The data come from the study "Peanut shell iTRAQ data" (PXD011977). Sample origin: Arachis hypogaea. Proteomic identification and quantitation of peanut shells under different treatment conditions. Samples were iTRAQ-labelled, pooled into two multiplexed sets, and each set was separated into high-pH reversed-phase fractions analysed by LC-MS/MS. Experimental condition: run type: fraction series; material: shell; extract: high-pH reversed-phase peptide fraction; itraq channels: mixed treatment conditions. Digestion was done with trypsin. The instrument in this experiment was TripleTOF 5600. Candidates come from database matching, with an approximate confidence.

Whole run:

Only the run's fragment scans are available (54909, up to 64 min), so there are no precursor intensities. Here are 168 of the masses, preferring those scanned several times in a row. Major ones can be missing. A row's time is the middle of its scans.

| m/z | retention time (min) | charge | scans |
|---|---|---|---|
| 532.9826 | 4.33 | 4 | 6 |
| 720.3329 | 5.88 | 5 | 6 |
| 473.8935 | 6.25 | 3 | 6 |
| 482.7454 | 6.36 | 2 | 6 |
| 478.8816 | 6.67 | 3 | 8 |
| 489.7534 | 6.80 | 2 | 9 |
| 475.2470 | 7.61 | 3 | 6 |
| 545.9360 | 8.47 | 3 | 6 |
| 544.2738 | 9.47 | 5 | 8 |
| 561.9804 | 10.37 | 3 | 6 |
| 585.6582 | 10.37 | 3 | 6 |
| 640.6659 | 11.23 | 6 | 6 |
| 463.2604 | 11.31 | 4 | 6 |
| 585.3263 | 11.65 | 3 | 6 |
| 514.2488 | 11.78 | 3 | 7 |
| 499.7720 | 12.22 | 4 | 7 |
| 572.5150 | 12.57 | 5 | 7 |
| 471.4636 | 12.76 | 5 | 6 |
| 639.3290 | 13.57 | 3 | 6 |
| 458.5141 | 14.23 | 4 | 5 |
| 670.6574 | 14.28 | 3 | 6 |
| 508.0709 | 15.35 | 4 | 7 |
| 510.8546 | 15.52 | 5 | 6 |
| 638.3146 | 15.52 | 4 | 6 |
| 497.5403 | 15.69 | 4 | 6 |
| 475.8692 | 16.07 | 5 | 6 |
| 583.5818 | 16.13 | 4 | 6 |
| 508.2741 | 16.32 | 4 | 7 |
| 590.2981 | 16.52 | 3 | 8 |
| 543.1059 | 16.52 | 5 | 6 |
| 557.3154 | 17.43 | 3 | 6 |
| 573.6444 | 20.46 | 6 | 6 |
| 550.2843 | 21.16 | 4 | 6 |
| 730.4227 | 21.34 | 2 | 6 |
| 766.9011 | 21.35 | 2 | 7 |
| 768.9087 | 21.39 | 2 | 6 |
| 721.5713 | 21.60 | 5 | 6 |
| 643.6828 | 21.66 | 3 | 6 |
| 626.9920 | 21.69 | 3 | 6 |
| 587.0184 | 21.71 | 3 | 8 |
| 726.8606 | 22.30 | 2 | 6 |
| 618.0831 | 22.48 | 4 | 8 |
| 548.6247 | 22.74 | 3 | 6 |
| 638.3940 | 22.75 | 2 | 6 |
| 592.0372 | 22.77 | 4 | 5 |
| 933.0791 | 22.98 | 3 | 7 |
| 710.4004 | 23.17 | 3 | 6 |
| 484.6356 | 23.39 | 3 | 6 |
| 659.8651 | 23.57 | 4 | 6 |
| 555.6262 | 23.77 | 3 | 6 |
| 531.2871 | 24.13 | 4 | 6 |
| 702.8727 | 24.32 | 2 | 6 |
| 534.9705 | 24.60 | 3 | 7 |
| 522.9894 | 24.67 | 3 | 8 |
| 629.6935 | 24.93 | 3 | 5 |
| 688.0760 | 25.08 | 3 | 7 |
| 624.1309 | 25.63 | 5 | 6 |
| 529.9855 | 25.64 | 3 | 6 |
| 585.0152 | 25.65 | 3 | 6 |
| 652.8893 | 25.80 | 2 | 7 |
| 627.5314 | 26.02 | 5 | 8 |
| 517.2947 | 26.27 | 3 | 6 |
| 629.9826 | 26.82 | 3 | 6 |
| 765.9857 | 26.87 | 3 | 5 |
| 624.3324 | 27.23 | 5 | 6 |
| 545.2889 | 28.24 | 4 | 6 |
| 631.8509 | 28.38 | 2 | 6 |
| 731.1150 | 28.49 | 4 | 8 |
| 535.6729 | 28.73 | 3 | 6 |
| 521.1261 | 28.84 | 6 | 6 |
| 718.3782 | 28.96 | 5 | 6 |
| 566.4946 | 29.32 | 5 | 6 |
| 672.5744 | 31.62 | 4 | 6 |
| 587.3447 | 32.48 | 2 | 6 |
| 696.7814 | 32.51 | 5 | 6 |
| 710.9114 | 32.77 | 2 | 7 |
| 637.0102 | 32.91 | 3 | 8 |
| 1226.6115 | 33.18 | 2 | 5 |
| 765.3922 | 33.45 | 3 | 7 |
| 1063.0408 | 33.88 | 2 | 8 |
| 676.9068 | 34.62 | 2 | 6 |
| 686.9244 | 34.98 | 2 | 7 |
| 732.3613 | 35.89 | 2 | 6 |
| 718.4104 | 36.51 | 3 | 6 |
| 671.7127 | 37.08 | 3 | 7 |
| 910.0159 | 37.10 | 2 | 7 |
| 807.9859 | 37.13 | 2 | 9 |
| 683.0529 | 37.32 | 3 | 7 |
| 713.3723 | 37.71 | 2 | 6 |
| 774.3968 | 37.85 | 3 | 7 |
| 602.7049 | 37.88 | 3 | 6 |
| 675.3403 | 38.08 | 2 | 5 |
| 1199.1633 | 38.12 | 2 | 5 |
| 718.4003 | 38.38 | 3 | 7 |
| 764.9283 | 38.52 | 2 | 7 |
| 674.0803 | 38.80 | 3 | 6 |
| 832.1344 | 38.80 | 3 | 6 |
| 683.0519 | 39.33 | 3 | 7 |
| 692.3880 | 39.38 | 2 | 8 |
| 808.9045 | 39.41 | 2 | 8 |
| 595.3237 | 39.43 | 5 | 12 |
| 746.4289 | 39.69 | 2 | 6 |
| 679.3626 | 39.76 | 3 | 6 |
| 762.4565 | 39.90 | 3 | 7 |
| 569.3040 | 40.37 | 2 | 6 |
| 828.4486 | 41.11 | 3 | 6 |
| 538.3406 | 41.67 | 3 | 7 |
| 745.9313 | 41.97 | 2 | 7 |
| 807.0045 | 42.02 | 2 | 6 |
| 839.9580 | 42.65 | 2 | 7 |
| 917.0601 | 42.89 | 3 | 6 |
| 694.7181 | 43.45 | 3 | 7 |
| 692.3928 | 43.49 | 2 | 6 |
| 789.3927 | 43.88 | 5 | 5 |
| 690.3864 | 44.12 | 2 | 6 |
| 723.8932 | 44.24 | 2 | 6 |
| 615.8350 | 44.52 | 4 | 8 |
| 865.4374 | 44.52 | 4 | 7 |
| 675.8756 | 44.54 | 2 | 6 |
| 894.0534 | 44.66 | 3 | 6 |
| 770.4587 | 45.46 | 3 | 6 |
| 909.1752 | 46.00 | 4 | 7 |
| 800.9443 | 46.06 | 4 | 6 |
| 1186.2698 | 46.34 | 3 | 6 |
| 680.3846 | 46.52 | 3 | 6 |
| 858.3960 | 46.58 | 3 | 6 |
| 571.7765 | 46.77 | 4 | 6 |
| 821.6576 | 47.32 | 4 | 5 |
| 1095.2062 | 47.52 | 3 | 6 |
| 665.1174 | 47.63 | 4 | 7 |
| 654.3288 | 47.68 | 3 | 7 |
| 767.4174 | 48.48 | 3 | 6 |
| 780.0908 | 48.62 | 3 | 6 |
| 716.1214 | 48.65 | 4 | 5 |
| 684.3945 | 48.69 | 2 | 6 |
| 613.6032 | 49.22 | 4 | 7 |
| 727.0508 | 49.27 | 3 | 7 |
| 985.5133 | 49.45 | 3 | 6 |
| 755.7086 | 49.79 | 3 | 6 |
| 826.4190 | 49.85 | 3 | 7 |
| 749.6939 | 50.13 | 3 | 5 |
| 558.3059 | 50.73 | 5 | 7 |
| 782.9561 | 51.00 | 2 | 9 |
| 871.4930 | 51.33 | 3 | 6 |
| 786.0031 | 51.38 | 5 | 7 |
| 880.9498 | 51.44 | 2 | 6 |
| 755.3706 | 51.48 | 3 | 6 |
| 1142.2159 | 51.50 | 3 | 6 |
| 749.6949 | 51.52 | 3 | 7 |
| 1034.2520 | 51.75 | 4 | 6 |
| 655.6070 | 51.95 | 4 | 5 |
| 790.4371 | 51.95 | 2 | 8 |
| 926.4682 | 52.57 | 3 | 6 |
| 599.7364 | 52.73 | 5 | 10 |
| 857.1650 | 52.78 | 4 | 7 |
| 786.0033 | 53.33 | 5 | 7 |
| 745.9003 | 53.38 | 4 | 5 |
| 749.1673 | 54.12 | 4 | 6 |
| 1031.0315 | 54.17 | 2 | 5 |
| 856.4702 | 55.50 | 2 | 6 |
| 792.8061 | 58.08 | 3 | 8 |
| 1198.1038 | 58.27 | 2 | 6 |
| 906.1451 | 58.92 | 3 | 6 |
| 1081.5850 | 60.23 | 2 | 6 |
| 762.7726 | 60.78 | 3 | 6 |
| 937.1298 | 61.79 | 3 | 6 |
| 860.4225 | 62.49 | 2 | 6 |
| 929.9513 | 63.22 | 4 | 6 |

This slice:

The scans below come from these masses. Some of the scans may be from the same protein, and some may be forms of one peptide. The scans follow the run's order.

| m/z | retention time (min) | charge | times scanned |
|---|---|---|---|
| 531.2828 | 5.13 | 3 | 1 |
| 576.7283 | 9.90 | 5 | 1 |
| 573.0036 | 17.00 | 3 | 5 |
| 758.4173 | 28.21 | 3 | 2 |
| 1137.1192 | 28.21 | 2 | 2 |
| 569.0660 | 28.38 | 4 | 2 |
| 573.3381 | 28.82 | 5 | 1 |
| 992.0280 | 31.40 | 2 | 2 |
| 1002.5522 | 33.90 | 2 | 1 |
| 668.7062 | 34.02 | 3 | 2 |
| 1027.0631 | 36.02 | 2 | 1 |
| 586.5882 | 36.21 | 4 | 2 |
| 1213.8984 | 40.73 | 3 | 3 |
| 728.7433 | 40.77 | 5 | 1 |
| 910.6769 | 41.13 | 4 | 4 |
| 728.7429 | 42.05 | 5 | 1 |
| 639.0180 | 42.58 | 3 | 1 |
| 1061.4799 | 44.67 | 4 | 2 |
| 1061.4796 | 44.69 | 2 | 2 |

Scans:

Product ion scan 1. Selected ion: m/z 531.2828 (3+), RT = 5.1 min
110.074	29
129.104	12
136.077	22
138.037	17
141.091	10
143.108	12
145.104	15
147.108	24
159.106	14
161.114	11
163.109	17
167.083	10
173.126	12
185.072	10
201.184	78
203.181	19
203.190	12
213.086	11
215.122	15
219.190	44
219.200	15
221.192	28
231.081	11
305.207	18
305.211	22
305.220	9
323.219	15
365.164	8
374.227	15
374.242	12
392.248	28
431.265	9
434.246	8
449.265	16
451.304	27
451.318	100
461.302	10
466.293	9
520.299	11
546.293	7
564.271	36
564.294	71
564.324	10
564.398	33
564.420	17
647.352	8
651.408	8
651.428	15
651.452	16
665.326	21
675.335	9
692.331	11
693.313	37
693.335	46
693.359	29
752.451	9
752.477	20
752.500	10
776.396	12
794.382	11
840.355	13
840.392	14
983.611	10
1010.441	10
Proposed peptides: {"(+304.21)-SGDEM(+15.99)TSLK(+304.21)": 0.99}
Protein: Histidine kinase/HSP90-like ATPase domain-containing protein (Ahy_A07g031110, A0A445C2X2)
Explained peaks: cleaved tag (305.211), b1 (392.248), b2 (449.265), y1 (451.318), b3-H2O (546.293), b3 (564.294), y2 (564.398), y3 (651.428), b4-H2O (675.335), b4 (693.335), y4 (752.477), b5 (840.355), b7-H2O (1010.441)

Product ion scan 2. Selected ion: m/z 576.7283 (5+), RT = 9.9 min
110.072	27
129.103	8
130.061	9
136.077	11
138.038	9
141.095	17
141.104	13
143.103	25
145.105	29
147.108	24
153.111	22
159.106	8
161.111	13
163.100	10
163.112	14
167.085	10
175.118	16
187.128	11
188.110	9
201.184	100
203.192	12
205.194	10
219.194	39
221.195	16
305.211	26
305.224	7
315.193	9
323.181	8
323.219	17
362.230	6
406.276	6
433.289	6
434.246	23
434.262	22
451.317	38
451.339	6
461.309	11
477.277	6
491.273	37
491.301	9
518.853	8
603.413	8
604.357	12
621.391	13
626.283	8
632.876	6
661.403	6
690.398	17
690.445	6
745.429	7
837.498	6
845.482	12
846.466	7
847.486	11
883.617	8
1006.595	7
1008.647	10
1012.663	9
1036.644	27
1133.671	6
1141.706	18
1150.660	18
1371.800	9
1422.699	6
Proposed peptides: {"(+304.21)-EGLK(+304.21)LDDETEEEK(+304.21)K(+304.21)": 0.99}
Protein: a variant or close relative of Histidine kinase/HSP90-like ATPase domain-containing protein (Ahy_A07g031110, A0A445C2X2)
Explained peaks: cleaved tag (305.211), b1 (434.262), y1 (451.317), b2 (491.273), int GLK(+304.21) (603.413), b3 (604.357), b7++ (690.398), y2 (883.617), y3 (1012.663), b4 (1036.644), y4 (1141.706), y6 (1371.800)

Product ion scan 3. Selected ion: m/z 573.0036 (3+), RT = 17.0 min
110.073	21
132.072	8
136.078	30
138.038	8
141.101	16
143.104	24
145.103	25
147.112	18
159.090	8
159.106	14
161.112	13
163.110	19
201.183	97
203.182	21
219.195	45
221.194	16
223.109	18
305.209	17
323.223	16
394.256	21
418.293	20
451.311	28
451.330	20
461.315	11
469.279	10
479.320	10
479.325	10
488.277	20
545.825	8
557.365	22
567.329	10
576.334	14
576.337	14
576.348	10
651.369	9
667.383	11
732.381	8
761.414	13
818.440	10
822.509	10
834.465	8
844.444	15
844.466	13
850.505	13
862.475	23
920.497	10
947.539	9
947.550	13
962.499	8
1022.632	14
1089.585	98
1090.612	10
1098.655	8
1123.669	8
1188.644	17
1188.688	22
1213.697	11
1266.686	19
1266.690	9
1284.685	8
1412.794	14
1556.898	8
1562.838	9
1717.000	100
Proposed peptides: {"(+304.21)-IRFESLTDK(+304.21)": 0.90}
Protein: Histidine kinase/HSP90-like ATPase domain-containing protein (Ahy_A07g031110, A0A445C2X2)
Explained peaks: cleaved tag (305.209), b1 (418.293), y1 (451.311), b5++ (469.279), b2-NH3 (557.365), precursor-NH3+++ (567.329), b7++ (576.337), y3 (667.383), a4 (822.509), b4 (850.505), b5-NH3 (920.497), b8 (1266.690), precursor (1717.000)

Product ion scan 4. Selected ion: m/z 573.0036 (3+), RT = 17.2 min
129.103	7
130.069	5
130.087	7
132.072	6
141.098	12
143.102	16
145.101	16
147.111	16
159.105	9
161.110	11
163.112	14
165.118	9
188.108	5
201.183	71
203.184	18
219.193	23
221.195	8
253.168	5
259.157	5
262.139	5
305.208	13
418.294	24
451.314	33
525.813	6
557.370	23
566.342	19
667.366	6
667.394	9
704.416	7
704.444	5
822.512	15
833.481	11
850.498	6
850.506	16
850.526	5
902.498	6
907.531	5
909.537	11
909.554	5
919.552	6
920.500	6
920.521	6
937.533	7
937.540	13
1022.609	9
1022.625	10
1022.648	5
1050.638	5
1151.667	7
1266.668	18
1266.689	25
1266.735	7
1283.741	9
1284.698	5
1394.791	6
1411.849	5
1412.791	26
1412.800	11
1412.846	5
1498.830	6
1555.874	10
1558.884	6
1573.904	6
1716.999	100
The same precursor as scan 3 and at about the same time. Recurring here: scan 3's b1, b4, b8, y1 and y3.
Proposed peptides: {"(+304.21)-IRFESLTDK(+304.21)": 0.99}
Protein: Histidine kinase/HSP90-like ATPase domain-containing protein (Ahy_A07g031110, A0A445C2X2)
Explained peaks: cleaved tag (305.208), b1 (418.294), y1 (451.314), b6++ (525.813), b2-NH3 (557.370), y2 (566.342), y3 (667.394), b3-NH3 (704.444), a4 (822.512), b4-NH3 (833.481), b4 (850.506), a5 (909.537), b5-NH3 (920.521), b5 (937.540), a6 (1022.625), b6 (1050.638), b7 (1151.667), b8 (1266.689), precursor (1716.999)

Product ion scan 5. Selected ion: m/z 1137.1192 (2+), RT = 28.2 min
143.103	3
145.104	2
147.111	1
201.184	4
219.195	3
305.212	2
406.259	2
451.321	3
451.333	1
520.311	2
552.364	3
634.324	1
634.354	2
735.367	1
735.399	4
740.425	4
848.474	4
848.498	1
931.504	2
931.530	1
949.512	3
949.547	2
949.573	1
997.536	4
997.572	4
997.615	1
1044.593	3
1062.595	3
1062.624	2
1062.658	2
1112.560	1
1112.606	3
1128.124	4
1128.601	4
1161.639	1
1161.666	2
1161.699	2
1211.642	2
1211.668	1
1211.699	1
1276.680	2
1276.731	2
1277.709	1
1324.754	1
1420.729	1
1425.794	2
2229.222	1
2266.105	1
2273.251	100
Proposed peptides: {"(+304.21)-TNNTLTIVDSGIGMTK(+304.21)": 0.99}
Protein: a variant or close relative of Histidine kinase/HSP90-like ATPase domain-containing protein (Ahy_A07g031110, A0A445C2X2)
Explained peaks: cleaved tag (305.212), b1 (406.259), y1 (451.321), b2 (520.311), y2 (552.364), b3 (634.354), b4 (735.399), y4 (740.425), b5 (848.474), b6-H2O (931.504), b6 (949.512), y7 (997.572), b7-H2O (1044.593), b7 (1062.624), y8 (1112.606), precursor-H2O++ (1128.124), precursor-NH3++ (1128.601), b8 (1161.666), y9 (1211.668), b9 (1276.680), y10 (1324.754), y11 (1425.794)

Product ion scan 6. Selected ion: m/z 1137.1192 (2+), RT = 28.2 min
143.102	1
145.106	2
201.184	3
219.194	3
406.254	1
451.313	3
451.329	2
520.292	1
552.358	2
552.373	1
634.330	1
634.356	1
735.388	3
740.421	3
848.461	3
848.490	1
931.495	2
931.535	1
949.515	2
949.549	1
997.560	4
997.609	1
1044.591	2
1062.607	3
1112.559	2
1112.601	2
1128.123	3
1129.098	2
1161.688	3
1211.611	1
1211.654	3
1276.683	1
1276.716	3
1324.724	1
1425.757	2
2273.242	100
Same precursor as scan 5 and at about the same time. The peaks in common include that scan's b7, b8, y1, y2, y4, y7, y8 and y9.
Proposed peptides: {"(+304.21)-TNNTLTIVDSGIGMTK(+304.21)": 0.99}
Protein: a variant or close relative of Histidine kinase/HSP90-like ATPase domain-containing protein (Ahy_A07g031110, A0A445C2X2)
Explained peaks: b1 (406.254), y1 (451.313), b2 (520.292), y2 (552.373), b3 (634.356), b4 (735.388), y4 (740.421), b5 (848.490), b6-H2O (931.495), b6 (949.515), y7 (997.560), b7-H2O (1044.591), b7 (1062.607), y8 (1112.601), precursor-H2O++ (1128.123), b8 (1161.688), y9 (1211.654), b9 (1276.716), y10 (1324.724), y11 (1425.757), precursor (2273.242)

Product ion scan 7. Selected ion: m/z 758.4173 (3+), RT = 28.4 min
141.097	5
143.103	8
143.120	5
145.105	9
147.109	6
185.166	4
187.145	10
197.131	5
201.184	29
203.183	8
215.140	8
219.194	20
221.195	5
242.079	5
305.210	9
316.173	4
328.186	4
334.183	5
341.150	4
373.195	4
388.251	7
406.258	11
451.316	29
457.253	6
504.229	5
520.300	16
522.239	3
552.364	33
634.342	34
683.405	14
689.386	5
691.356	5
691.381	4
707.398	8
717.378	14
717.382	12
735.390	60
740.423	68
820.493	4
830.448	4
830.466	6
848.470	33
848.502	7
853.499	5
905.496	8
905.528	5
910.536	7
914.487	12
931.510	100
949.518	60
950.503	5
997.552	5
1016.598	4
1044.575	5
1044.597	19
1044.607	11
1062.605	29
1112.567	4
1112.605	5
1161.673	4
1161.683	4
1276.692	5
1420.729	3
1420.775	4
The same neutral mass as scan 5, at another charge and at about the same time. Recurring here: that scan's b7, b8, b9, y1, y2, y4, y7 and y8.
Proposed peptides: {"(+304.21)-TNNTLTIVDSGIGMTK(+304.21)": 0.99}
Protein: a variant or close relative of Histidine kinase/HSP90-like ATPase domain-containing protein (Ahy_A07g031110, A0A445C2X2)
Explained peaks: cleaved tag (305.210), int IVD (328.186), b1 (406.258), y1 (451.316), b2 (520.300), y2 (552.364), b3 (634.342), y3 (683.405), a4 (707.398), b4-H2O (717.382), b4 (735.390), y4 (740.423), b5-H2O (830.466), b5 (848.470), y5 (853.499), y6 (910.536), b6-H2O (931.510), b6 (949.518), y7 (997.552), b7-H2O (1044.597), b7 (1062.605), y8 (1112.605), b8 (1161.683), b9 (1276.692), b11 (1420.775)

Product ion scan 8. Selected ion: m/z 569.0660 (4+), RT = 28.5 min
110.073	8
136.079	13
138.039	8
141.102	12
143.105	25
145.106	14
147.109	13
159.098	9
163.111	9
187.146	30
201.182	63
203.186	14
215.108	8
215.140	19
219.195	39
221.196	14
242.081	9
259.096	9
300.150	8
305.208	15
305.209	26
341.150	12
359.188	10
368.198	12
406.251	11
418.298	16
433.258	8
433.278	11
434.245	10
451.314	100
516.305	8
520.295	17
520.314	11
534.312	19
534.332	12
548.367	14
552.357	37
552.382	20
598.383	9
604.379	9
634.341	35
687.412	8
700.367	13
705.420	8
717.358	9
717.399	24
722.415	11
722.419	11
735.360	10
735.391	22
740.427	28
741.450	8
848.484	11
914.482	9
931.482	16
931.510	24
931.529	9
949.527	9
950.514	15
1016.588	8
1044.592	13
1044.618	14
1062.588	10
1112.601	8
The same neutral mass as scan 7, at another charge and at about the same time. Shared peaks include that scan's b3, b4, b5, b6, y1, y2, y4 and y8.
Proposed peptides: {"(+304.21)-TNNTLTIVDSGIGMTK(+304.21)": 0.99}
Protein: a variant or close relative of Histidine kinase/HSP90-like ATPase domain-containing protein (Ahy_A07g031110, A0A445C2X2)
Explained peaks: cleaved tag (305.209), y1 (451.314), b2 (520.295), y2 (552.357), b3 (634.341), y4-H2O (722.419), b4 (735.391), y4 (740.427), b5 (848.484), b6-H2O (931.510), b6 (949.527), b7-H2O (1044.592), y8 (1112.601)

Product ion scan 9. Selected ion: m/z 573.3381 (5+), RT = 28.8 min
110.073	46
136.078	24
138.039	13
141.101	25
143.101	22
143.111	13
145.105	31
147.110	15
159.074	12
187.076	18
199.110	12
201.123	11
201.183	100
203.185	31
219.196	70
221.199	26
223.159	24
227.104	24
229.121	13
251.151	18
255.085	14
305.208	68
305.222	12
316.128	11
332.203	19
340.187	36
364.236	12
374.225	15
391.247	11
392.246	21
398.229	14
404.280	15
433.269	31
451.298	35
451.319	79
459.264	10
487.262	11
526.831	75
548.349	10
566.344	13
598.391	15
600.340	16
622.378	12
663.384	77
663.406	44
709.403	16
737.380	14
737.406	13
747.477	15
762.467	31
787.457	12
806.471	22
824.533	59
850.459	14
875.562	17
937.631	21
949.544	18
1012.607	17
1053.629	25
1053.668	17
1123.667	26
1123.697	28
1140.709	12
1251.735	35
Proposed peptides: {"(+304.21)-SK(+304.21)LDAQPELFIHIVPDK(+304.21)": 0.99}
Protein: Histidine kinase/HSP90-like ATPase domain-containing protein (Ahy_A07g031110, A0A445C2X2)
Explained peaks: immonium H (110.073), y3++ (332.203), int PEL (340.187), int IHI (364.236), b1 (392.246), y1 (451.319), b4++ (526.831), y2 (566.344), int PELFI (600.340), b12+++ (663.384), y3 (663.406), y4 (762.467), b9-NH3++ (787.457), y11++ (806.471), b2 (824.533), y5 (875.562), b3 (937.631), y6 (1012.607), b5 (1123.697), b6 (1251.735)

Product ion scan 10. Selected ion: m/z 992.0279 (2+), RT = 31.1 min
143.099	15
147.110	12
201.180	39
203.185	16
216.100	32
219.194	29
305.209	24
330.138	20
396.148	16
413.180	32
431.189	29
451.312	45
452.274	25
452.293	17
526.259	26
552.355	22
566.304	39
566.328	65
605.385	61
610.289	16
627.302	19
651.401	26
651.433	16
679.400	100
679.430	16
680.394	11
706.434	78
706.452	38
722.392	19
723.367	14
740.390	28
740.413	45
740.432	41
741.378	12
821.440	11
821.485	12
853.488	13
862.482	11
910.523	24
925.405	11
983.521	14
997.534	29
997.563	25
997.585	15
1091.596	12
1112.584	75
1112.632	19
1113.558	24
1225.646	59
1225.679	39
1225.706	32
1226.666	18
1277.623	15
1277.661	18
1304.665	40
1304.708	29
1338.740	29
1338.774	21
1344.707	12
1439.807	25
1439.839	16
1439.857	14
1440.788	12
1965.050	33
Proposed peptides: {"TNNTLTIIDSGIGMTK(+304.21)": 0.99}
Protein: Histidine kinase/HSP90-like ATPase domain-containing protein (Ahy_A07g031110, A0A445C2X2)
Explained peaks: b2 (216.100), b3 (330.138), b4-H2O (413.180), b4 (431.189), y1 (451.312), b5-H2O (526.259), y2 (552.355), b6-H2O (627.302), b7-H2O (740.390), y4 (740.432), b7-NH3 (741.378), b8-H2O (853.488), y6 (910.523), precursor-NH3++ (983.521), y7 (997.563), y8 (1112.584), b11-NH3 (1113.558), b12-H2O (1225.646), y9 (1225.679), y10 (1338.774), y11 (1439.807)

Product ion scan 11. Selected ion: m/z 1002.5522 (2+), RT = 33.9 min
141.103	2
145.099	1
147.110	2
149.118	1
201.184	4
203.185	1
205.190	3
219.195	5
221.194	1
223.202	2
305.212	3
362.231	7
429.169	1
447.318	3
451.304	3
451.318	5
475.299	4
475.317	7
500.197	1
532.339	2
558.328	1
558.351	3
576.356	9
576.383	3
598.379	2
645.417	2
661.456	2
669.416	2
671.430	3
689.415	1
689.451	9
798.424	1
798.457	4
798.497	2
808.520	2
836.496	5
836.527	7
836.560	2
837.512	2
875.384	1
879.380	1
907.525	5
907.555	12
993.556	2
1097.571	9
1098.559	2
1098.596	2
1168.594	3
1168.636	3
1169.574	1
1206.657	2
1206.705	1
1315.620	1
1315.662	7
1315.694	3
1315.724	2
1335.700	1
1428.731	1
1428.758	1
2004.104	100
Proposed peptides: {"(+304.21)-GLTIFAPSDEAFK(+304.21)": 0.99}
Protein: FAS1 domain-containing protein (Ahy_A04g018545, A0A445DDZ5)
Explained peaks: cleaved tag (305.212), b1 (362.231), a2 (447.318), y1 (451.318), b2 (475.317), int PSDEA (500.197), b3-H2O (558.351), b3 (576.356), y2 (598.379), y3 (669.416), b4-H2O (671.430), b4 (689.451), y4 (798.457), a5 (808.520), b5 (836.527), b6 (907.555), precursor-H2O++ (993.556), y7 (1097.571), y8 (1168.636), b9 (1206.657), y9 (1315.694), b10 (1335.700), y10 (1428.758), precursor (2004.104)

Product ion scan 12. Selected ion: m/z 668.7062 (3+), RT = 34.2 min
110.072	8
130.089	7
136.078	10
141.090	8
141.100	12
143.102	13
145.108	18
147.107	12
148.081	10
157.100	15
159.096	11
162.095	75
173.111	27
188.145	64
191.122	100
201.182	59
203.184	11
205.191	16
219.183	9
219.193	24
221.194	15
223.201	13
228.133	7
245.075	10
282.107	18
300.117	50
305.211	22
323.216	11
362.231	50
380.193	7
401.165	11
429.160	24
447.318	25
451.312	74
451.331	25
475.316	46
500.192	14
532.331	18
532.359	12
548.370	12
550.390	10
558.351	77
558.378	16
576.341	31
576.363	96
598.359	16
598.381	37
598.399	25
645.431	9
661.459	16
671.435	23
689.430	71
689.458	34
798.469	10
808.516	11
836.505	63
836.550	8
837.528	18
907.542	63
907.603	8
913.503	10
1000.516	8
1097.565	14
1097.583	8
Same neutral mass as scan 11, at another charge and at about the same time. Recurring here: scan 11's b2, b3, b4, b6, y1, y2, y4 and y7.
Proposed peptides: {"(+304.21)-GLTIFAPSDEAFK(+304.21)": 0.99}
Protein: FAS1 domain-containing protein (Ahy_A04g018545, A0A445DDZ5)
Explained peaks: int PSD-H2O (282.107), int PSD (300.117), cleaved tag (305.211), b1 (362.231), int PSDE (429.160), a2 (447.318), y1 (451.312), b2 (475.316), int PSDEA (500.192), a3 (548.370), b3-H2O (558.351), b3 (576.363), y2 (598.381), b4-H2O (671.435), b4 (689.458), y4 (798.469), a5 (808.516), b5 (836.505), b6 (907.542), y5 (913.503), y6 (1000.516), y7 (1097.583)

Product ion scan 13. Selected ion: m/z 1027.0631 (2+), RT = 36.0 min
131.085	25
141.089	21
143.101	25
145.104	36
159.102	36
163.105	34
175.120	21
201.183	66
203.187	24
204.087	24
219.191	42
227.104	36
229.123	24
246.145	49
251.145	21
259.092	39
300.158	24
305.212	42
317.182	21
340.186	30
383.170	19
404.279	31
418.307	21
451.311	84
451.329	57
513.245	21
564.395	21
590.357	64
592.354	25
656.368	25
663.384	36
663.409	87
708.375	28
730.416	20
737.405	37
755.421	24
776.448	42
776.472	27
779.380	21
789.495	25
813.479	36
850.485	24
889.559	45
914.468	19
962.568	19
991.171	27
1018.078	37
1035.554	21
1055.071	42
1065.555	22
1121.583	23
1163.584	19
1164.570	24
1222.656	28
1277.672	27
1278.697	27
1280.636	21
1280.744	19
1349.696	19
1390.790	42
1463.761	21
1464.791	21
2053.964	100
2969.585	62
Proposed peptides: {"LDAQPELFIHIIPDK(+304.21)": 0.99}
Protein: a variant or close relative of Histidine kinase/HSP90-like ATPase domain-containing protein (Ahy_A07g031110, A0A445C2X2)
Explained peaks: b3 (300.158), cleaved tag (305.212), int PEL (340.186), y1 (451.311), y3 (663.409), y4 (776.472), y11++ (813.479), y5 (889.559), b8 (914.468), precursor-H2O++ (1018.078), b11 (1277.672), b12 (1390.790)

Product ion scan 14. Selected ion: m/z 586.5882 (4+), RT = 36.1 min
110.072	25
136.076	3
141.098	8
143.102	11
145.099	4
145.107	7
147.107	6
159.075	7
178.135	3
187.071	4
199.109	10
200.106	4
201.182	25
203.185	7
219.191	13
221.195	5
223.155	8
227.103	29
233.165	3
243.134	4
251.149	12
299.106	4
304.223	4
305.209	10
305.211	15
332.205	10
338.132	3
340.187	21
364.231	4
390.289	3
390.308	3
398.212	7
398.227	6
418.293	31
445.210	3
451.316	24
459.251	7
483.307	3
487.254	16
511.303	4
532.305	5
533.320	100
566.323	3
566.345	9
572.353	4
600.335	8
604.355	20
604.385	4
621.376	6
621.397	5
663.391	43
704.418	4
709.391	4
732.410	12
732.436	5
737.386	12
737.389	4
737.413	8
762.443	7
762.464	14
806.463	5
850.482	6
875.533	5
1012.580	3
Against scan 9, the neutral mass is about 519.33 Da lighter. Shared peaks include scan 9's y1, y2, y3, y3++, y4 and y11++. Shifted by that mass: that scan's b3 to 418.293 (b1 here), b5 to 604.355 (b3 here), b6 to 732.410 (b4 here).
Proposed peptides: {"(+304.21)-LDAQPELFIHIVPDK(+304.21)": 0.99}
Protein: Histidine kinase/HSP90-like ATPase domain-containing protein (Ahy_A07g031110, A0A445C2X2)
Explained peaks: immonium H (110.072), int DA-CO (159.075), int DA (187.071), int IH-CO (223.155), int PE (227.103), int EL (243.134), int IH (251.149), cleaved tag (305.211), y3++ (332.205), int IHI (364.231), a1 (390.308), b1 (418.293), y1 (451.316), int PELF (487.254), b2 (533.320), y2 (566.345), int PELFI (600.335), b3 (604.355), y3 (663.391), a4 (704.418), b4 (732.410), int PELFIH (737.389), y4 (762.464), y11++ (806.463), y5 (875.533)

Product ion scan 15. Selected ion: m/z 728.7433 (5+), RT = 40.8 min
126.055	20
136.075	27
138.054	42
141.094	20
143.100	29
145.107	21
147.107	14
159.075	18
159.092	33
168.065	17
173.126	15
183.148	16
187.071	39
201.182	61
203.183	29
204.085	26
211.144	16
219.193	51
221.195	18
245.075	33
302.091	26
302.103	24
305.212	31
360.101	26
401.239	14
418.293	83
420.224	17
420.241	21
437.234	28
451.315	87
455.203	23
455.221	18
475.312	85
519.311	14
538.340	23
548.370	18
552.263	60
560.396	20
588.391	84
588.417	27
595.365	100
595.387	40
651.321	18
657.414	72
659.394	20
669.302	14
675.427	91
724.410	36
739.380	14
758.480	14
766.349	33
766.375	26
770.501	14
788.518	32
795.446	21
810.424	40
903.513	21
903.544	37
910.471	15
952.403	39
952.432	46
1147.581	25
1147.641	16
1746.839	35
Proposed peptides: {"(+304.21)-LGLSIDEDAGDADADMPPLEDVDADAEGSK(+304.21)": 0.90}
Protein: Histidine kinase/HSP90-like ATPase domain-containing protein (Ahy_A07g031110, A0A445C2X2)
Explained peaks: cleaved tag (305.212), int DED (360.101), b1 (418.293), int PPLE (437.234), y1 (451.315), b2 (475.312), y2 (538.340), int PPLED (552.263), a3 (560.396), b3 (588.391), y3 (595.365), b4-H2O (657.414), int PLEDVD (669.302), b4 (675.427), y4 (724.410), b5-H2O (770.501), b5 (788.518), y5 (795.446), b6 (903.544), y6 (910.471), y14 (1746.839)

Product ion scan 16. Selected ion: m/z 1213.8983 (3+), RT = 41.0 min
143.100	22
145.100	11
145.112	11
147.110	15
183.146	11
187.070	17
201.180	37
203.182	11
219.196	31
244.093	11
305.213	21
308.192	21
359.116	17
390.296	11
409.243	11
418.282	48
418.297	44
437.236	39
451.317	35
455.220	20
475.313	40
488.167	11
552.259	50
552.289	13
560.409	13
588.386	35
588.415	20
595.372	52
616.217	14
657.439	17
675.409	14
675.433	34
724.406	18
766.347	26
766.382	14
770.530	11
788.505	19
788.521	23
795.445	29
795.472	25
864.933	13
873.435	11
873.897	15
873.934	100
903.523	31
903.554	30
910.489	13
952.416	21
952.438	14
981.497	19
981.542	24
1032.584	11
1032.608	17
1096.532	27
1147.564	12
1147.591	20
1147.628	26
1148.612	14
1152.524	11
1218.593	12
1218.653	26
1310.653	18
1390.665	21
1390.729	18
The same neutral mass as scan 15, in a different charge state and at about the same time. The peaks in common include that scan's b4, b5, b6, y1, y3, y4, y5 and y6.
Proposed peptides: {"(+304.21)-LGLSIDEDAGDADADMPPLEDVDADAEGSK(+304.21)": 0.99}
Protein: Histidine kinase/HSP90-like ATPase domain-containing protein (Ahy_A07g031110, A0A445C2X2)
Explained peaks: int DA (187.070), int DAG (244.093), cleaved tag (305.213), int DAGD (359.116), a1 (390.296), b1 (418.297), int PPLE (437.236), y1 (451.317), b2 (475.313), a3 (560.409), y3 (595.372), b4 (675.433), y4 (724.406), b5 (788.521), y5 (795.445), y14-H2O++ (864.933), y14++ (873.934), b6 (903.554), y6 (910.489), y7 (981.497), b7 (1032.584), y8 (1096.532), b8 (1147.628), b9 (1218.653), y10 (1310.653)

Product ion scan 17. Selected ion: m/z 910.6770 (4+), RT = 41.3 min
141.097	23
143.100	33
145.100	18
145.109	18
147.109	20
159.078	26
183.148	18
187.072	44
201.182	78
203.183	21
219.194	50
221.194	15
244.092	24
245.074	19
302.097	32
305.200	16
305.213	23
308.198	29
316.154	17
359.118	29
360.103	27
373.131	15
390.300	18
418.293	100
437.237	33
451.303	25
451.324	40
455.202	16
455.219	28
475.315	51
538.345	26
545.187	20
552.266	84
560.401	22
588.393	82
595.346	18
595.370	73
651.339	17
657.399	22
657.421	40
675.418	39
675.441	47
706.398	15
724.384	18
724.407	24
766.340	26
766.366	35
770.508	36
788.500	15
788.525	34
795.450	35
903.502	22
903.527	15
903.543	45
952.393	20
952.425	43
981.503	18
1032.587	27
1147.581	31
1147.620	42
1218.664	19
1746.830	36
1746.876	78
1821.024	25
The same neutral mass as scan 15, in a different charge state. Shared peaks include that scan's b5, b6, y1, y2, y3, y4, y5 and y14.
Proposed peptides: {"(+304.21)-LGLSIDEDAGDADADMPPLEDVDADAEGSK(+304.21)": 0.99}
Protein: Histidine kinase/HSP90-like ATPase domain-containing protein (Ahy_A07g031110, A0A445C2X2)
Explained peaks: int DA (187.072), int DAG (244.092), int DE (245.074), int DAD (302.097), cleaved tag (305.213), int PPL (308.198), int DAGD (359.118), int DED (360.103), a1 (390.300), b1 (418.293), int PPLE (437.237), y1 (451.324), b2 (475.315), y2 (538.345), int PPLED (552.266), a3 (560.401), b3 (588.393), y3 (595.370), b4-H2O (657.421), b4 (675.441), y4-H2O (706.398), y4 (724.407), b5-H2O (770.508), b5 (788.525), y5 (795.450), b6 (903.543), y7 (981.503), b7 (1032.587), b8 (1147.620), b9 (1218.664), y14 (1746.876)

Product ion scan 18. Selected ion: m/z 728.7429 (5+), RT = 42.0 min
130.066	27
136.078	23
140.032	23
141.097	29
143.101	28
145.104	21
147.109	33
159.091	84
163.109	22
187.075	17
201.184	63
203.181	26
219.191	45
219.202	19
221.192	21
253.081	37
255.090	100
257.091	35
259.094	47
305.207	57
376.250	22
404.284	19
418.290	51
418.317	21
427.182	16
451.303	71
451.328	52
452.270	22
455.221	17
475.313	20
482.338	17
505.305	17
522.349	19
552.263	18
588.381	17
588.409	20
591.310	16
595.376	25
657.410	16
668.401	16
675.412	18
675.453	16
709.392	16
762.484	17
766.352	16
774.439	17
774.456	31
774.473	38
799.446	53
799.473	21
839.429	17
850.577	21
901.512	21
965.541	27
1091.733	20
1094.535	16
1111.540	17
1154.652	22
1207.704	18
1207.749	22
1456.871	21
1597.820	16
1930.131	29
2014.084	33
The same neutral mass as scan 17, in a different charge state. The peaks in common include that scan's b1, b2 and y3.
Proposed peptides: {"(+304.21)-LGLSIDEDAGDADADMPPLEDVDADAEGSK(+304.21)": 0.60}
Protein: Histidine kinase/HSP90-like ATPase domain-containing protein (Ahy_A07g031110, A0A445C2X2), if the peptide is right
Explained peaks: b1 (418.290), b2 (475.313), b3 (588.409), y3 (595.376)

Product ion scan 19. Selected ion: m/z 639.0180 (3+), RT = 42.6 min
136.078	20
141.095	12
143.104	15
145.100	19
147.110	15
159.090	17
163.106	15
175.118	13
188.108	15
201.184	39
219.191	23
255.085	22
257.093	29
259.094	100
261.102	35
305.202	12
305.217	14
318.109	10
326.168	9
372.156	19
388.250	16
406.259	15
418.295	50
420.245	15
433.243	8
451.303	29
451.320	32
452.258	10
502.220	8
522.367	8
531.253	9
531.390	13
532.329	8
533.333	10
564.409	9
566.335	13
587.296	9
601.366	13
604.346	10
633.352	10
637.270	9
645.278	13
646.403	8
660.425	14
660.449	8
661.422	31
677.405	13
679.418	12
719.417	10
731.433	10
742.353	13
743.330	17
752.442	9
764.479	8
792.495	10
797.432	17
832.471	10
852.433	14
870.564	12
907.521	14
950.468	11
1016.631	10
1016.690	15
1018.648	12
Proposed peptides: {"(+304.21)-LDWLNTAPLQFHR": 0.30}
Protein: Thioredoxin domain-containing protein (Ahy_B06g080930, A0A444YJP9), if the peptide is right
Explained peaks: immonium W (159.090), y1 (175.118), b1 (418.295), b2 (533.333), y4 (587.296), precursor-NH3+++ (633.352), b3 (719.417), y6 (797.432), b4 (832.471)

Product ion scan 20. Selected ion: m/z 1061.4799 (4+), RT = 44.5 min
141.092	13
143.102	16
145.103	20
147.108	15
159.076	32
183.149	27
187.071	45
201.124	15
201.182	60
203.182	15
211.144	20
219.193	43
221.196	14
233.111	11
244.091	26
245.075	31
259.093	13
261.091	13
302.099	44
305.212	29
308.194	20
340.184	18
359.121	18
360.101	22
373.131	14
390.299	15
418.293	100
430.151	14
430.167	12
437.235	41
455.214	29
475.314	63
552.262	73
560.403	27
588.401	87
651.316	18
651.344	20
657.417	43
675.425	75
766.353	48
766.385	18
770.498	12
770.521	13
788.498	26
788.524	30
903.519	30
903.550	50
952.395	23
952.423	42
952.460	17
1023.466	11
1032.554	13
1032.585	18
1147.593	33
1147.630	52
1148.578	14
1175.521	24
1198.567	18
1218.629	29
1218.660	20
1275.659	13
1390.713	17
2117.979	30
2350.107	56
Against scan 15, this peptide measures about 603.21 Da heavier. Recurring here: that scan's b1, b2, b3, b4, b5 and b6.
Proposed peptides: {"(+304.21)-LGLSIDEDAGDADADMPPLEDVDADAEGSK(+304.21)MEEVD": 0.90}
Protein: Histidine kinase/HSP90-like ATPase domain-containing protein (Ahy_A07g031110, A0A445C2X2)
Explained peaks: y2 (233.111), int DAG (244.091), int DAD (302.099), cleaved tag (305.212), int PPL (308.194), int PLE (340.184), int DAGD (359.121), int DED (360.101), a1 (390.299), b1 (418.293), int PLED (455.214), b2 (475.314), int PPLED (552.262), a3 (560.403), b3 (588.401), b4-H2O (657.417), b4 (675.425), b5-H2O (770.498), b5 (788.524), b6 (903.550), b7 (1032.585), b8 (1147.630), b9 (1218.660), b10 (1275.659), b11 (1390.713), y19 (2350.107)

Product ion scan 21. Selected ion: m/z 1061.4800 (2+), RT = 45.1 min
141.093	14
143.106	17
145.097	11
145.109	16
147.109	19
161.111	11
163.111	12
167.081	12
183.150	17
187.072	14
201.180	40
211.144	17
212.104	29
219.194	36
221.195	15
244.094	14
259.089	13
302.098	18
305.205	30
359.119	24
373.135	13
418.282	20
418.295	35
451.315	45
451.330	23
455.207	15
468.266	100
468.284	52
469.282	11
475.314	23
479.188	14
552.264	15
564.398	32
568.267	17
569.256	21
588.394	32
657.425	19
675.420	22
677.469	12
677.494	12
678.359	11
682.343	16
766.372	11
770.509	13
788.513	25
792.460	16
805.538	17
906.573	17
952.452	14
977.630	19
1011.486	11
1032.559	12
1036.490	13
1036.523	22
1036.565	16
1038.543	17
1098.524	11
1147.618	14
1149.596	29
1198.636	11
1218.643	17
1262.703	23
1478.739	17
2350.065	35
Relative to scan 16, the neutral mass is about 1517.73 Da lighter. Recurring here: scan 16's b1, b2, b5, b8 and b9.
Proposed peptides: {"(+304.21)-LGLSIDEDAGDADADM(+15.99)PP": 0.60}
Protein: Histidine kinase/HSP90-like ATPase domain-containing protein (Ahy_A07g031110, A0A445C2X2), if the peptide is right
Explained peaks: b1 (418.295), b2 (475.314), b3 (588.394), b4-H2O (657.425), b5-H2O (770.509), b5 (788.513), b8 (1147.618), b9 (1218.643)

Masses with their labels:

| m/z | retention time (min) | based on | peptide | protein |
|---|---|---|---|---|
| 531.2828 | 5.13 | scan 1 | (+304.21)-SGDEM(+15.99)TSLK(+304.21) | Histidine kinase/HSP90-like ATPase domain-containing protein (A0A445C2X2) |
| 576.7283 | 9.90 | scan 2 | (+304.21)-EGLK(+304.21)LDDETEEEK(+304.21)K(+304.21) | a variant or close relative of Histidine kinase/HSP90-like ATPase domain-containing protein (A0A445C2X2) |
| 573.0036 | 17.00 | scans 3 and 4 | (+304.21)-IRFESLTDK(+304.21) | Histidine kinase/HSP90-like ATPase domain-containing protein (A0A445C2X2) |
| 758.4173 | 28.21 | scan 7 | (+304.21)-TNNTLTIVDSGIGMTK(+304.21) | a variant or close relative of Histidine kinase/HSP90-like ATPase domain-containing protein (A0A445C2X2) |
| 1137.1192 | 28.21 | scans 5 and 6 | (+304.21)-TNNTLTIVDSGIGMTK(+304.21) | a variant or close relative of Histidine kinase/HSP90-like ATPase domain-containing protein (A0A445C2X2) |
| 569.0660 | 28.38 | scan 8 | (+304.21)-TNNTLTIVDSGIGMTK(+304.21) | a variant or close relative of Histidine kinase/HSP90-like ATPase domain-containing protein (A0A445C2X2) |
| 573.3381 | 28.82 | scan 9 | (+304.21)-SK(+304.21)LDAQPELFIHIVPDK(+304.21) | Histidine kinase/HSP90-like ATPase domain-containing protein (A0A445C2X2) |
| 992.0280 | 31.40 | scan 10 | TNNTLTIIDSGIGMTK(+304.21) | Histidine kinase/HSP90-like ATPase domain-containing protein (A0A445C2X2) |
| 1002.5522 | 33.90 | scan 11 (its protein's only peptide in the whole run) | (+304.21)-GLTIFAPSDEAFK(+304.21) | FAS1 domain-containing protein (A0A445DDZ5) (rests on one peptide) |
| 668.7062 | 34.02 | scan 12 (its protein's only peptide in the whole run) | (+304.21)-GLTIFAPSDEAFK(+304.21) | FAS1 domain-containing protein (A0A445DDZ5) (rests on one peptide) |
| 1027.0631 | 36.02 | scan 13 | LDAQPELFIHIIPDK(+304.21) | a variant or close relative of Histidine kinase/HSP90-like ATPase domain-containing protein (A0A445C2X2) |
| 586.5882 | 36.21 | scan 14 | (+304.21)-LDAQPELFIHIVPDK(+304.21) | Histidine kinase/HSP90-like ATPase domain-containing protein (A0A445C2X2) |
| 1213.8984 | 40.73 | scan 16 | (+304.21)-LGLSIDEDAGDADADMPPLEDVDADAEGSK(+304.21) | Histidine kinase/HSP90-like ATPase domain-containing protein (A0A445C2X2) |
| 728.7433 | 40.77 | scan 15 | (+304.21)-LGLSIDEDAGDADADMPPLEDVDADAEGSK(+304.21) | Histidine kinase/HSP90-like ATPase domain-containing protein (A0A445C2X2) |
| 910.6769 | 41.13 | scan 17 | (+304.21)-LGLSIDEDAGDADADMPPLEDVDADAEGSK(+304.21) | Histidine kinase/HSP90-like ATPase domain-containing protein (A0A445C2X2) |
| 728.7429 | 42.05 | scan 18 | (+304.21)-LGLSIDEDAGDADADMPPLEDVDADAEGSK(+304.21) (uncertain) | Histidine kinase/HSP90-like ATPase domain-containing protein (A0A445C2X2), if the peptide is right |
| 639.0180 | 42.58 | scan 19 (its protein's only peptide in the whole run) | (+304.21)-LDWLNTAPLQFHR (only a guess) | Thioredoxin domain-containing protein (A0A444YJP9), if the peptide is right (rests on one peptide) |
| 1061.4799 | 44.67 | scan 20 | (+304.21)-LGLSIDEDAGDADADMPPLEDVDADAEGSK(+304.21)MEEVD | Histidine kinase/HSP90-like ATPase domain-containing protein (A0A445C2X2) |
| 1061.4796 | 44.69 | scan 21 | (+304.21)-LGLSIDEDAGDADADM(+15.99)PP (uncertain) | Histidine kinase/HSP90-like ATPase domain-containing protein (A0A445C2X2), if the peptide is right |

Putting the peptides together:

- Scans 1, 2, 3, 4, 5, 6, 7, 8, 9, 10, 13, 14, 15, 16, 17 and 20: 10 peptides of Histidine kinase/HSP90-like ATPase domain-containing protein (Ahy_A07g031110, A0A445C2X2) or of its close relatives. Scans 18 and 21 may belong here too.